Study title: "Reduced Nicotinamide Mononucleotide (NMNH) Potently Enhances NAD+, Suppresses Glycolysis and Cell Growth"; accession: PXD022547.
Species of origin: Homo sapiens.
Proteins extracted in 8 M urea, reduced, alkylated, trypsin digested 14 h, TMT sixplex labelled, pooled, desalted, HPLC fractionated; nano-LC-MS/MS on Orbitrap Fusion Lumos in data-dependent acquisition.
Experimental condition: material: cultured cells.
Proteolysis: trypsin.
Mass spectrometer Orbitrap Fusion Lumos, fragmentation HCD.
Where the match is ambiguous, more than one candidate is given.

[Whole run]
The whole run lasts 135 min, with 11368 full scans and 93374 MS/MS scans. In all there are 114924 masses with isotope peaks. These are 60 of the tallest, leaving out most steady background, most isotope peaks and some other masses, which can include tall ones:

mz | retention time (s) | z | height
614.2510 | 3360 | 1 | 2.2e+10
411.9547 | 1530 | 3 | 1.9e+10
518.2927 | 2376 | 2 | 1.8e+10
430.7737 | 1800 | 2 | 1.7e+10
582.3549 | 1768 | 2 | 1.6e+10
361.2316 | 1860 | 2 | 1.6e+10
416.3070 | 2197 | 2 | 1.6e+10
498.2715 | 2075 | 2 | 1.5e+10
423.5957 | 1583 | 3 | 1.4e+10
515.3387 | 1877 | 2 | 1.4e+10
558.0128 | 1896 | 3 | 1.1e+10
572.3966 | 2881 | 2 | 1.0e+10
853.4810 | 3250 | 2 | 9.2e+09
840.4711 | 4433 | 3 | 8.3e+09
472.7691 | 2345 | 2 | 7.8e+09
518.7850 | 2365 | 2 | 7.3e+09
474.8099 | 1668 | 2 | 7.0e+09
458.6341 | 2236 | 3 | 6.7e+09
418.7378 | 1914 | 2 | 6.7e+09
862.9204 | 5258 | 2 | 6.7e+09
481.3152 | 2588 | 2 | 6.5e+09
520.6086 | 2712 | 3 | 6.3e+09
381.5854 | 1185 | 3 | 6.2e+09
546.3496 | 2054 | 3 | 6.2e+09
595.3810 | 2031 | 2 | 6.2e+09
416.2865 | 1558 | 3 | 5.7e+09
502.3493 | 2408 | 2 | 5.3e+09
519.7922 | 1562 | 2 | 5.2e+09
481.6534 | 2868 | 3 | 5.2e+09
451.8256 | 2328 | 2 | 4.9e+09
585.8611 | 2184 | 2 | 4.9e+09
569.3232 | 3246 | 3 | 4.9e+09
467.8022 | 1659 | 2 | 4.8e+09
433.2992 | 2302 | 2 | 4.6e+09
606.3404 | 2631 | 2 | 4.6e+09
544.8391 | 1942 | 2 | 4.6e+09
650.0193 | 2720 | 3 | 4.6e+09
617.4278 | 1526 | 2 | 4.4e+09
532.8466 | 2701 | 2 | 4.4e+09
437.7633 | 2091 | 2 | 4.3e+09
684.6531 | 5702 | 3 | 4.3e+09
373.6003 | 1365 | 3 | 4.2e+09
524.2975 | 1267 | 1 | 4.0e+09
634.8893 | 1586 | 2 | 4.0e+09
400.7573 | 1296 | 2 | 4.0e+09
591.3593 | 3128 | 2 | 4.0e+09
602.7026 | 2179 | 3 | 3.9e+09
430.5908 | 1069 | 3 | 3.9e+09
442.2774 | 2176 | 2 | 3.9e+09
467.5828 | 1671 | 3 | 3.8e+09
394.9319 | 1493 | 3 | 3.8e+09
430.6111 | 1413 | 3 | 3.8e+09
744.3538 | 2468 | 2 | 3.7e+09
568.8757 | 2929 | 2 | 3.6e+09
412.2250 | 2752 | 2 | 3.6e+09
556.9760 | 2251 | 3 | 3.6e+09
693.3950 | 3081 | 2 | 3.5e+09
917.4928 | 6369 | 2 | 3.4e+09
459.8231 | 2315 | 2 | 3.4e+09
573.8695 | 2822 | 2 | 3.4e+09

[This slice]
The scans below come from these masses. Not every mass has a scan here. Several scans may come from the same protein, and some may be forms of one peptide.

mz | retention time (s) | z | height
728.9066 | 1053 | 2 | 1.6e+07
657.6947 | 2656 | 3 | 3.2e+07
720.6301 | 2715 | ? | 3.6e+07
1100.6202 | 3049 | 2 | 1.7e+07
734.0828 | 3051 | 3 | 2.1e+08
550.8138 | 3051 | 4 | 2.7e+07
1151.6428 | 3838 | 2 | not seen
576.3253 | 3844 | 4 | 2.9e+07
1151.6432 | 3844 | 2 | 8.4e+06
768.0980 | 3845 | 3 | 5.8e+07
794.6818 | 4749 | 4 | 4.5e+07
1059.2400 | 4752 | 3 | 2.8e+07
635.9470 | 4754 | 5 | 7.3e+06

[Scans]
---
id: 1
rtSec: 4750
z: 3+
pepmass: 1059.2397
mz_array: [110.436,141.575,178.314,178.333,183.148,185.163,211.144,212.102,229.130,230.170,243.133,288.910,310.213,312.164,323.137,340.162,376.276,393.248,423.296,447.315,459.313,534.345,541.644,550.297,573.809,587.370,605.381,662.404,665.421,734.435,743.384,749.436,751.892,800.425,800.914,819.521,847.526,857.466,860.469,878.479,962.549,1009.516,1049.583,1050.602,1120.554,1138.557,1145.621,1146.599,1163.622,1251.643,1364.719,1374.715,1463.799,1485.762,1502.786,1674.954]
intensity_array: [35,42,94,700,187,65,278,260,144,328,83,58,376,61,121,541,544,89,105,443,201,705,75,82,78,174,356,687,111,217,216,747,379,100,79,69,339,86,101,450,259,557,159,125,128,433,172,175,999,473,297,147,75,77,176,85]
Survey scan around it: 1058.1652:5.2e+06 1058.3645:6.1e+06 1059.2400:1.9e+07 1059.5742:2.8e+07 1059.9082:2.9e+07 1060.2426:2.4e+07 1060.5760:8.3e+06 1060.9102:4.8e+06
Sequence: TK(+229.16)QFIDSNPNQPLVILEMESGASAK(+229.16)
Posterior probability: 99%
Other candidates: -
From: Alanine--tRNA ligase, cytoplasmic (AARS1, P49588)
Interpreted peaks: 376.276 y1; 447.315 y2; 534.345 y3; 605.381 y4; 662.404 y5; 749.436 y6; 878.479 y7; 1009.516 y8; 1138.557 y9; 1251.643 y10; 1364.719 y11; 1463.799 y12; 459.313 b2; 587.370 b3; 734.435 b4; 847.526 b5; 962.549 b6; 1049.583 b7; 1163.622 b8; 1374.715 b10; 1502.786 b11; 751.892 b11++; 800.425 b12++; 860.469 y7-H2O; 1120.554 y9-H2O; 1145.621 b8-H2O; 1146.599 b8-NH3; 573.809 b8-NH3++; 1485.762 b11-NH3; 743.384 b11-NH3++; 183.148 internal-PL-CO; 211.144 internal-PL; 212.102 internal-NP; 243.133 internal-LE; 310.213 internal-PLV; 340.162 internal-PNQ; 423.296 internal-PLVI; 550.297 internal-PNQPL; 665.421 internal-PLVILE; 230.170 whole tag

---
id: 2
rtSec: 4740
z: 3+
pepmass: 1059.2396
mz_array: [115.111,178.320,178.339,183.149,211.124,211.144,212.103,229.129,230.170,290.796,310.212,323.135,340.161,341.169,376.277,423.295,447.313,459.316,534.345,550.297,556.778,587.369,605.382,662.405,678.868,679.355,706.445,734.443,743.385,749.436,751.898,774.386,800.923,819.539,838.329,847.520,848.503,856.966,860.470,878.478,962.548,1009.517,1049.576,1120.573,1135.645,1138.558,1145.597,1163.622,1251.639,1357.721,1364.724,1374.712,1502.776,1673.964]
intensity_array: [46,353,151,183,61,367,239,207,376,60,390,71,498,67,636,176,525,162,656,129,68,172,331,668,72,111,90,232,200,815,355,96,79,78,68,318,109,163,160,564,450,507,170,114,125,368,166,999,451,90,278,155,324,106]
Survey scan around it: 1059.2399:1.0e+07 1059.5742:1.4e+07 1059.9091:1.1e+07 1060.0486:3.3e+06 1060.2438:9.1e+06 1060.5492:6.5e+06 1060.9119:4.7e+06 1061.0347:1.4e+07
The same precursor as scan 1 and at about the same time. Shared peaks include that scan's y4, y5, y6, y7, y8, y9, y10 and y11.
Sequence: TK(+229.16)QFIDSNPNQPLVILEMESGASAK(+229.16)
Posterior probability: 99%
Other candidates: -
From: Alanine--tRNA ligase, cytoplasmic (AARS1, P49588)
Interpreted peaks: 376.277 y1; 447.313 y2; 534.345 y3; 605.382 y4; 662.405 y5; 749.436 y6; 878.478 y7; 1009.517 y8; 1138.558 y9; 1251.639 y10; 1364.724 y11; 1673.964 y14; 459.316 b2; 587.369 b3; 734.443 b4; 847.520 b5; 962.548 b6; 1049.576 b7; 1163.622 b8; 1374.712 b10; 1502.776 b11; 751.898 b11++; 856.966 b13++; 860.470 y7-H2O; 1145.597 b8-H2O; 678.868 b10-H2O++; 679.355 b10-NH3++; 743.385 b11-NH3++; 706.445 a4; 183.149 internal-PL-CO; 211.144 internal-PL; 212.103 internal-NP; 310.212 internal-PLV; 340.161 internal-PNQ; 423.295 internal-PLVI; 550.297 internal-PNQPL; 230.170 whole tag

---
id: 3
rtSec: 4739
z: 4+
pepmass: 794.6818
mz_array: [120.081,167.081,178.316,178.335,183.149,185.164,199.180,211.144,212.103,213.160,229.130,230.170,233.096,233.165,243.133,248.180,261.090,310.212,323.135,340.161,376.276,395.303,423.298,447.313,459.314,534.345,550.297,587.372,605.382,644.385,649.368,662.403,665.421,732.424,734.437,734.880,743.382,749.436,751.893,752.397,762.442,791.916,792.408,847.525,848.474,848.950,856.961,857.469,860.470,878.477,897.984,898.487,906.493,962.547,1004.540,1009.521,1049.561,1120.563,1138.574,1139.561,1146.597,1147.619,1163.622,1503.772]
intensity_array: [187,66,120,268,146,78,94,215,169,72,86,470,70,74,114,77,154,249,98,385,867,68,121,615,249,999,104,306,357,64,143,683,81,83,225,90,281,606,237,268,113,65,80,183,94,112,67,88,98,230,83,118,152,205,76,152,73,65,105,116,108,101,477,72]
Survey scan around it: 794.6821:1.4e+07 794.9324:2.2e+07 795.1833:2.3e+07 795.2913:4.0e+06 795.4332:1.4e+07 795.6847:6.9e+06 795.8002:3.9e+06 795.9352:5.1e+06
Same neutral mass as scan 1, at another charge and at about the same time. Shared peaks include that scan's y1, y2, y3, y4, y5, y6, y7 and y8.
Sequence: TK(+229.16)QFIDSNPNQPLVILEMESGASAK(+229.16)
Posterior probability: 99%
Other candidates: -
From: Alanine--tRNA ligase, cytoplasmic (AARS1, P49588)
Interpreted peaks: 376.276 y1; 447.313 y2; 534.345 y3; 605.382 y4; 662.403 y5; 749.436 y6; 878.477 y7; 1009.521 y8; 459.314 b2; 587.372 b3; 734.437 b4; 847.525 b5; 962.547 b6; 1163.622 b8; 751.893 b11++; 856.961 b13++; 906.493 b14++; 860.470 y7-H2O; 1146.597 b8-NH3; 743.382 b11-NH3++; 897.984 b14-NH3++; 183.149 internal-PL-CO; 185.164 internal-LV-CO; 211.144 internal-PL; 212.103 internal-NP; 213.160 internal-LV; 233.096 internal-EM-CO; 243.133 internal-LE; 261.090 internal-EM; 310.212 internal-PLV; 340.161 internal-PNQ; 423.298 internal-PLVI; 550.297 internal-PNQPL; 649.368 internal-PNQPLV; 665.421 internal-PLVILE; 120.081 imm F; 230.170 whole tag; 752.397 b11++ M+1; 857.469 b13++ M+1; 898.487 b14-NH3++ M+1

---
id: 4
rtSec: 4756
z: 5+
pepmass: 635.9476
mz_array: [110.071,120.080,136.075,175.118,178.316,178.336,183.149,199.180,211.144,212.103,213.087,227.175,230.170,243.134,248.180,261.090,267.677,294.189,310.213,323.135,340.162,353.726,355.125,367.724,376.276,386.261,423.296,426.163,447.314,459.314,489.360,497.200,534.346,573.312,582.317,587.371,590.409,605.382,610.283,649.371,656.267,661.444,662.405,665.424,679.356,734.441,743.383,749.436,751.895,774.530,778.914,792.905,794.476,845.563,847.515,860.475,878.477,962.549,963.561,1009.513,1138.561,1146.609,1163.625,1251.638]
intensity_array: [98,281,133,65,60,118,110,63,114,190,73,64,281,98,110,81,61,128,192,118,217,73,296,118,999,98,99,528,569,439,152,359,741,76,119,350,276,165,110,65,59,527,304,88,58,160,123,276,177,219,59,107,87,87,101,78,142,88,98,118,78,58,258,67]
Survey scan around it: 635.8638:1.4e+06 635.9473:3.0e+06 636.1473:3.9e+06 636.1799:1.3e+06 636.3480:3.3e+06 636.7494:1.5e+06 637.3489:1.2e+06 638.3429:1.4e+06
Same neutral mass as scan 3, in a different charge state and at about the same time. Recurring here: that scan's y1, y2, y3, y4, y5, y6, y7 and y8.
Sequence: TK(+229.16)QFIDSNPNQPLVILEMESGASAK(+229.16)
Posterior probability: 99%
Other candidates: -
From: Alanine--tRNA ligase, cytoplasmic (AARS1, P49588)
Interpreted peaks: 376.276 y1; 447.314 y2; 534.346 y3; 267.677 y3++; 605.382 y4; 662.405 y5; 749.436 y6; 878.477 y7; 1009.513 y8; 1138.561 y9; 1251.638 y10; 459.314 b2; 587.371 b3; 294.189 b3++; 734.441 b4; 367.724 b4++; 847.515 b5; 962.549 b6; 1163.625 b8; 582.317 b8++; 751.895 b11++; 860.475 y7-H2O; 1146.609 b8-NH3; 573.312 b8-H2O++; 679.356 b10-NH3++; 743.383 b11-NH3++; 183.149 internal-PL-CO; 199.180 internal-IL-CO; 211.144 internal-PL; 212.103 internal-NP; 227.175 internal-IL; 243.134 internal-LE; 261.090 internal-EM; 310.213 internal-PLV; 340.162 internal-PNQ; 423.296 internal-PLVI; 649.371 internal-PNQPLV; 665.424 internal-PLVILE; 120.080 imm F; 230.170 whole tag; 963.561 b6 M+1

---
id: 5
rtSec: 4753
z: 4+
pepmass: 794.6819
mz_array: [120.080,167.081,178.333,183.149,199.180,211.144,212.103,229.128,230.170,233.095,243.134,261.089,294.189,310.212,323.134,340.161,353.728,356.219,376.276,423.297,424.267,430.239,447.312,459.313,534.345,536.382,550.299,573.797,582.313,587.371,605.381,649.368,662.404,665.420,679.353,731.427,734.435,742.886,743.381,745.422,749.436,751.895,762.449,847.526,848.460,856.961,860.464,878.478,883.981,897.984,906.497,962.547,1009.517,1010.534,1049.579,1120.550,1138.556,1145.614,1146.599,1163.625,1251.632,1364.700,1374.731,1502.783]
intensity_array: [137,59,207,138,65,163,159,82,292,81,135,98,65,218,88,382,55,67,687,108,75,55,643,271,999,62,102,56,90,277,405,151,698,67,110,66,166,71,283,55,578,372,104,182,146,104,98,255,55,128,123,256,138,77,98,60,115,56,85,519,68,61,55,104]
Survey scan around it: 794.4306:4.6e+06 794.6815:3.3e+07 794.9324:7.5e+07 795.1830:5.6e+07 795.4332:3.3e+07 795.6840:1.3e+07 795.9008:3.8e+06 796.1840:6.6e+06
The same precursor as scan 3 and at about the same time. The peaks in common include scan 3's y1, y2, y3, y4, y5, y6, y7 and y8.
Sequence: TK(+229.16)QFIDSNPNQPLVILEMESGASAK(+229.16)
Posterior probability: 98%
Other candidates: -
From: Alanine--tRNA ligase, cytoplasmic (AARS1, P49588)
Interpreted peaks: 376.276 y1; 447.312 y2; 534.345 y3; 605.381 y4; 662.404 y5; 749.436 y6; 878.478 y7; 1009.517 y8; 1138.556 y9; 459.313 b2; 587.371 b3; 294.189 b3++; 734.435 b4; 847.526 b5; 424.267 b5++; 962.547 b6; 1049.579 b7; 1163.625 b8; 582.313 b8++; 1374.731 b10; 1502.783 b11; 751.895 b11++; 856.961 b13++; 906.497 b14++; 731.427 y6-H2O; 860.464 y7-H2O; 1120.550 y9-H2O; 1145.614 b8-H2O; 1146.599 b8-NH3; 573.797 b8-NH3++; 679.353 b10-NH3++; 742.886 b11-H2O++; 743.381 b11-NH3++; 897.984 b14-NH3++; 183.149 internal-PL-CO; 211.144 internal-PL; 212.103 internal-NP; 233.095 internal-EM-CO; 243.134 internal-LE; 261.089 internal-EM; 310.212 internal-PLV; 340.161 internal-PNQ; 356.219 internal-ILE; 423.297 internal-PLVI; 536.382 internal-PLVIL; 550.299 internal-PNQPL; 649.368 internal-PNQPLV; 665.420 internal-PLVILE; 120.080 imm F; 230.170 whole tag

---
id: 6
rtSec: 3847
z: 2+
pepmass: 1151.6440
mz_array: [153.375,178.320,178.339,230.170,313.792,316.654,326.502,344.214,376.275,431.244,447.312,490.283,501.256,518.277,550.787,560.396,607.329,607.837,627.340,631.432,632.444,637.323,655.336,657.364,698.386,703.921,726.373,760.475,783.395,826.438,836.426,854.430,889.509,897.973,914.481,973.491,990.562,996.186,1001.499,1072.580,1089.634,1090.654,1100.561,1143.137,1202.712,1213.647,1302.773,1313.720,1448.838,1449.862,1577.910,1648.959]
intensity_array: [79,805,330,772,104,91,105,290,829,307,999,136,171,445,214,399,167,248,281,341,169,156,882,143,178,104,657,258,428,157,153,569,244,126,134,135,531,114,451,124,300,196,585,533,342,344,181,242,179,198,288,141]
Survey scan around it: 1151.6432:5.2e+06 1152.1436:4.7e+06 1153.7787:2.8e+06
Sequence: (+229.16)-NSSHAGAFVIVTEEAIAK(+229.16)
Posterior probability: 99%
Other candidates: -
From: Alanine--tRNA ligase, cytoplasmic (AARS1, P49588)
Interpreted peaks: 376.275 y1; 447.312 y2; 560.396 y3; 631.432 y4; 760.475 y5; 889.509 y6; 990.562 y7; 1089.634 y8; 1202.712 y9; 1448.838 y11; 344.214 b1; 431.244 b2; 518.277 b3; 655.336 b4; 726.373 b5; 783.395 b6; 854.430 b7; 1001.499 b8; 1100.561 b9; 550.787 b9++; 1213.647 b10; 607.329 b10++; 836.426 b14++; 501.256 b3-NH3; 637.323 b4-H2O; 698.386 b12-H2O++; 490.283 a3; 627.340 a4; 826.438 a7; 1143.137 parent-NH3++; 230.170 whole tag

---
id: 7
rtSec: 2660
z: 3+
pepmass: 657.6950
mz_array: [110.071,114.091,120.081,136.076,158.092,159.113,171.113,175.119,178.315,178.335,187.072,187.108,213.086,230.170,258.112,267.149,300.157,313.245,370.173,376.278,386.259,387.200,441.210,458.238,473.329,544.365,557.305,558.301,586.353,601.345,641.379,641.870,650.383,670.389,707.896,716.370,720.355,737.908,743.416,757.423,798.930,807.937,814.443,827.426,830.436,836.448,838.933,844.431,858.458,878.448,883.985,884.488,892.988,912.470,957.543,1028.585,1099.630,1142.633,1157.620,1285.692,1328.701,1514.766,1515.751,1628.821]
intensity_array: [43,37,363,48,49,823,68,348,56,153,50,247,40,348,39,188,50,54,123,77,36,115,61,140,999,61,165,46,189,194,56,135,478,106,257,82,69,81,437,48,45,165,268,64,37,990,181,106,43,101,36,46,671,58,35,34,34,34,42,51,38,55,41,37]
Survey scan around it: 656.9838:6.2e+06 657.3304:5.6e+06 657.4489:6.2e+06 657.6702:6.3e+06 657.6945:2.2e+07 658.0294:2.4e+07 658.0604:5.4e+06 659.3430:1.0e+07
Sequence: SVLGEADQK(+229.16)GSLVAPDR
Posterior probability: 99%
Other candidates: -
From: Alanine--tRNA ligase, cytoplasmic (AARS1, P49588)
Interpreted peaks: 175.119 y1; 387.200 y3; 458.238 y4; 557.305 y5; 670.389 y6; 757.423 y7; 814.443 y8; 586.353 y9++; 650.383 y10++; 743.416 y12++; 807.937 y13++; 836.448 y14++; 892.988 y15++; 187.108 b2; 707.896 b12++; 158.092 y1-NH3; 370.173 y3-NH3; 441.210 y4-NH3; 641.379 y10-H2O++; 641.870 y10-NH3++; 798.930 y13-H2O++; 883.985 y15-H2O++; 159.113 a2; 171.113 internal-LG; 187.072 internal-GE; 213.086 internal-PD; 300.157 internal-LGE; 230.170 whole tag; 884.488 y15-H2O++ M+1

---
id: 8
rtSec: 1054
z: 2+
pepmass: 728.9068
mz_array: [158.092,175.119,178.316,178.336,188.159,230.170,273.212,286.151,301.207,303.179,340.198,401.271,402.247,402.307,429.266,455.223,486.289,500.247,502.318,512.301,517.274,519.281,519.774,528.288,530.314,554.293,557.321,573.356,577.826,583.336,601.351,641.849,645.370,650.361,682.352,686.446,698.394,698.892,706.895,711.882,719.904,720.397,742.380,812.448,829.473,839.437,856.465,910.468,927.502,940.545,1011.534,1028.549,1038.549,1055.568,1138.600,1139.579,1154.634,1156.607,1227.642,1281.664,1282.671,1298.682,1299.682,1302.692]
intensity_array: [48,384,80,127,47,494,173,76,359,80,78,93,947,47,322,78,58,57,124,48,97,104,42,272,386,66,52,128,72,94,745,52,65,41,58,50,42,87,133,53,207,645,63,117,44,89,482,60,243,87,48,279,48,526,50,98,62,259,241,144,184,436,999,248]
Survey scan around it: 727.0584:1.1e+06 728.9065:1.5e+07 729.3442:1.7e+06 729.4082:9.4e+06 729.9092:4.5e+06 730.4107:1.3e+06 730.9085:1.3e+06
Sequence: unidentified

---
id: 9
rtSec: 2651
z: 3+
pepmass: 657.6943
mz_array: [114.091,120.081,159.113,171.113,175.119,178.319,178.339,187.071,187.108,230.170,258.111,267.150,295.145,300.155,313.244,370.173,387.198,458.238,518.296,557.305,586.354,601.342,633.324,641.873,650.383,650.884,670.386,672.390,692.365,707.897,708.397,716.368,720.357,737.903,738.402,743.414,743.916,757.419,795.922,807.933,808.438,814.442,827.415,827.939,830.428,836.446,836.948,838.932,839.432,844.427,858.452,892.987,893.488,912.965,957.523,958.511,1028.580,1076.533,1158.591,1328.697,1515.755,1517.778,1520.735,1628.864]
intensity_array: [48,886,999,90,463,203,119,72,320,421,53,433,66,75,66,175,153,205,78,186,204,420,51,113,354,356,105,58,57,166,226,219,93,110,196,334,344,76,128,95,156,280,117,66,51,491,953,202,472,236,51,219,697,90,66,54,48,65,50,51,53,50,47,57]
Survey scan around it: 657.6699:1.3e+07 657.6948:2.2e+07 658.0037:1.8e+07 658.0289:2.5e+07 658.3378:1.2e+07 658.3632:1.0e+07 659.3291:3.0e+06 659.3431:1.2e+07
Same precursor as scan 7 and at about the same time. The peaks in common include scan 7's y7, y8, y9++, y10++, y12++, y13++, y14++ and y15++.
Sequence: SVLGEADQK(+229.16)GSLVAPDR
Posterior probability: 99%
Other candidates: -
From: Alanine--tRNA ligase, cytoplasmic (AARS1, P49588)
Interpreted peaks: 175.119 y1; 387.198 y3; 458.238 y4; 557.305 y5; 670.386 y6; 757.419 y7; 814.442 y8; 586.354 y9++; 650.383 y10++; 743.414 y12++; 807.933 y13++; 836.446 y14++; 892.987 y15++; 187.108 b2; 707.897 b12++; 370.173 y3-NH3; 641.873 y10-NH3++; 827.939 y14-NH3++; 159.113 a2; 258.111 internal-GEA; 300.155 internal-LGE; 672.390 internal-ADQK(+229.16); 230.170 whole tag; 650.884 y10++ M+1; 708.397 b12++ M+1; 743.916 y12++ M+1; 808.438 y13++ M+1; 836.948 y14++ M+1

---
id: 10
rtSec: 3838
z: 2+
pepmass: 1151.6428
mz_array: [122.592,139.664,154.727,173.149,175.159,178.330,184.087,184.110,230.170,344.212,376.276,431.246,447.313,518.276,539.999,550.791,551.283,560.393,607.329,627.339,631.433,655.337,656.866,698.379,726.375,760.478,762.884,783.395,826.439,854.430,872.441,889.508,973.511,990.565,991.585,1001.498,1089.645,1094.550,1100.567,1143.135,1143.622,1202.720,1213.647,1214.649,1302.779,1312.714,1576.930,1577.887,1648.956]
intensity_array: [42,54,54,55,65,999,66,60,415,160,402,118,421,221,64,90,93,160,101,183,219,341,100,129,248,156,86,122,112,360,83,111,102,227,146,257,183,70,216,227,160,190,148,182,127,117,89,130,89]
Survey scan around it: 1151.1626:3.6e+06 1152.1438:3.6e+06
Same precursor as scan 6 and at about the same time. Recurring here: scan 6's y2, y3, y4, y5, y6, y7, y8 and y9.
Sequence: (+229.16)-NSSHAGAFVIVTEEAIAK(+229.16)
Posterior probability: 99%
Other candidates: -
From: Alanine--tRNA ligase, cytoplasmic (AARS1, P49588)
Interpreted peaks: 376.276 y1; 447.313 y2; 560.393 y3; 631.433 y4; 760.478 y5; 889.508 y6; 990.565 y7; 1089.645 y8; 1202.720 y9; 1576.930 y13; 344.212 b1; 431.246 b2; 518.276 b3; 655.337 b4; 726.375 b5; 783.395 b6; 854.430 b7; 1001.498 b8; 1100.567 b9; 550.791 b9++; 1213.647 b10; 607.329 b10++; 1312.714 b11; 656.866 b11++; 698.379 b12-H2O++; 627.339 a4; 826.439 a7; 973.511 a8; 1143.135 parent-NH3++; 230.170 whole tag; 1214.649 b10 M+1

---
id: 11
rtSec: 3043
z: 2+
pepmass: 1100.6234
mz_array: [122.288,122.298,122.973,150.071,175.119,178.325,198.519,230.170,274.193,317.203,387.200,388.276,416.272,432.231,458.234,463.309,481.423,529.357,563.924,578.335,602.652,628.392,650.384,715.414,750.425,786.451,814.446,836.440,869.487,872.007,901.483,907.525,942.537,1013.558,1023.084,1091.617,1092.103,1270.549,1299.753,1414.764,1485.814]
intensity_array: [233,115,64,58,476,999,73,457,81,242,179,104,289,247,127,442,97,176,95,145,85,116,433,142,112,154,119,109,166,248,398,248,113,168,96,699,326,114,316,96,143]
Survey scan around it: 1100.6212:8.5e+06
Compared with scan 7, the neutral mass is about 229.17 Da heavier. The peaks in common include that scan's y1, y3, y4, y8, y10++ and y14++. Shifted by that mass: that scan's b2 to 416.272.
Sequence: (+229.16)-SVLGEADQK(+229.16)GSLVAPDR
Posterior probability: 99%
Other candidates: -
From: Alanine--tRNA ligase, cytoplasmic (AARS1, P49588)
Interpreted peaks: 175.119 y1; 387.200 y3; 458.234 y4; 814.446 y8; 1299.753 y10; 650.384 y10++; 1414.764 y11; 1485.814 y12; 836.440 y14++; 942.537 y16++; 317.203 b1; 416.272 b2; 529.357 b3; 715.414 b5; 786.451 b6; 901.483 b7; 872.007 b13++; 907.525 b14++; 1013.558 b16++; 388.276 a2; 1091.617 parent-H2O++; 1092.103 parent-NH3++; 230.170 whole tag

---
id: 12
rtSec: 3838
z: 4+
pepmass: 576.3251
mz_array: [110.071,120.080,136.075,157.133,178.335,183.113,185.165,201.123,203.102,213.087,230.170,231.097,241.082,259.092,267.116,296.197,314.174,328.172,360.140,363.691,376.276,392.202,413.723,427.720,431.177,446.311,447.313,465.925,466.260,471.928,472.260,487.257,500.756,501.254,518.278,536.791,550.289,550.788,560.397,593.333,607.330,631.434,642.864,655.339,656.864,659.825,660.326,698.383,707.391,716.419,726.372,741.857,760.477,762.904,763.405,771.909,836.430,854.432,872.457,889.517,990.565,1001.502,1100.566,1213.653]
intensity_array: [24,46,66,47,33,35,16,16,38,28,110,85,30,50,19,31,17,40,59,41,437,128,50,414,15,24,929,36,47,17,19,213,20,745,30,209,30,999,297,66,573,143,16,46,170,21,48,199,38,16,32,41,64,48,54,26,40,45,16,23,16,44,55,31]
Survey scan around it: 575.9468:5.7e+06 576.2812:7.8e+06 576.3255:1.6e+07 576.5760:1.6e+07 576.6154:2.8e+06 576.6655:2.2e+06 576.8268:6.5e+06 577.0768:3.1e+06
The same neutral mass as scan 10, at another charge and at about the same time. Shared peaks include scan 10's b11++, y1, y2, y3, y4, y5, y6 and y7.
Sequence: (+229.16)-NSSHAGAFVIVTEEAIAK(+229.16)
Posterior probability: 99%
Other candidates: -
From: Alanine--tRNA ligase, cytoplasmic (AARS1, P49588)
Interpreted peaks: 376.276 y1; 447.313 y2; 560.397 y3; 631.434 y4; 760.477 y5; 889.517 y6; 990.565 y7; 518.278 b3; 655.339 b4; 328.172 b4++; 726.372 b5; 363.691 b5++; 392.202 b6++; 854.432 b7; 427.720 b7++; 1001.502 b8; 501.254 b8++; 1100.566 b9; 550.788 b9++; 1213.653 b10; 607.330 b10++; 656.864 b11++; 707.391 b12++; 771.909 b13++; 836.430 b14++; 716.419 y11-NH3++; 698.383 b12-H2O++; 762.904 b13-H2O++; 183.113 internal-VT-H2O; 201.123 internal-VT; 203.102 internal-TE-CO; 213.087 internal-TE-H2O; 231.097 internal-TE; 241.082 internal-EE-H2O; 259.092 internal-EE; 314.174 internal-EAI; 360.140 internal-TEE; 431.177 internal-TEEA; 110.071 imm H; 120.080 imm F; 230.170 whole tag; 763.405 b13-H2O++ M+1

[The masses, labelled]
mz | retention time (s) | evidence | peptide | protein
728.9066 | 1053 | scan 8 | unknown | -
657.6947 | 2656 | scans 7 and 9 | SVLGEADQK(+229.16)GSLVAPDR | AARS1
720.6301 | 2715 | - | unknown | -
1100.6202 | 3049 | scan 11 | (+229.16)-SVLGEADQK(+229.16)GSLVAPDR | AARS1
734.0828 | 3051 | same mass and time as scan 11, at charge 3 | (+229.16)-SVLGEADQK(+229.16)GSLVAPDR | AARS1
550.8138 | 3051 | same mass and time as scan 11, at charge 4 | (+229.16)-SVLGEADQK(+229.16)GSLVAPDR | AARS1
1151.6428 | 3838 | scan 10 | (+229.16)-NSSHAGAFVIVTEEAIAK(+229.16) | AARS1
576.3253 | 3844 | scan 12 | (+229.16)-NSSHAGAFVIVTEEAIAK(+229.16) | AARS1
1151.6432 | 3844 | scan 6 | (+229.16)-NSSHAGAFVIVTEEAIAK(+229.16) | AARS1
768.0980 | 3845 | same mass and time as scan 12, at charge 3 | (+229.16)-NSSHAGAFVIVTEEAIAK(+229.16) | AARS1
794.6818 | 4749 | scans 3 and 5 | TK(+229.16)QFIDSNPNQPLVILEMESGASAK(+229.16) | AARS1
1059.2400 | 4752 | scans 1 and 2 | TK(+229.16)QFIDSNPNQPLVILEMESGASAK(+229.16) | AARS1
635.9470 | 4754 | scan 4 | TK(+229.16)QFIDSNPNQPLVILEMESGASAK(+229.16) | AARS1

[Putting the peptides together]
- Scans 1, 2, 3, 4, 5, 6, 7, 9, 10, 11 and 12: 3 peptides of Alanine--tRNA ligase, cytoplasmic (AARS1, P49588). These scans cover residues 617-633, 730-747 and 845-869 of its 968 residues.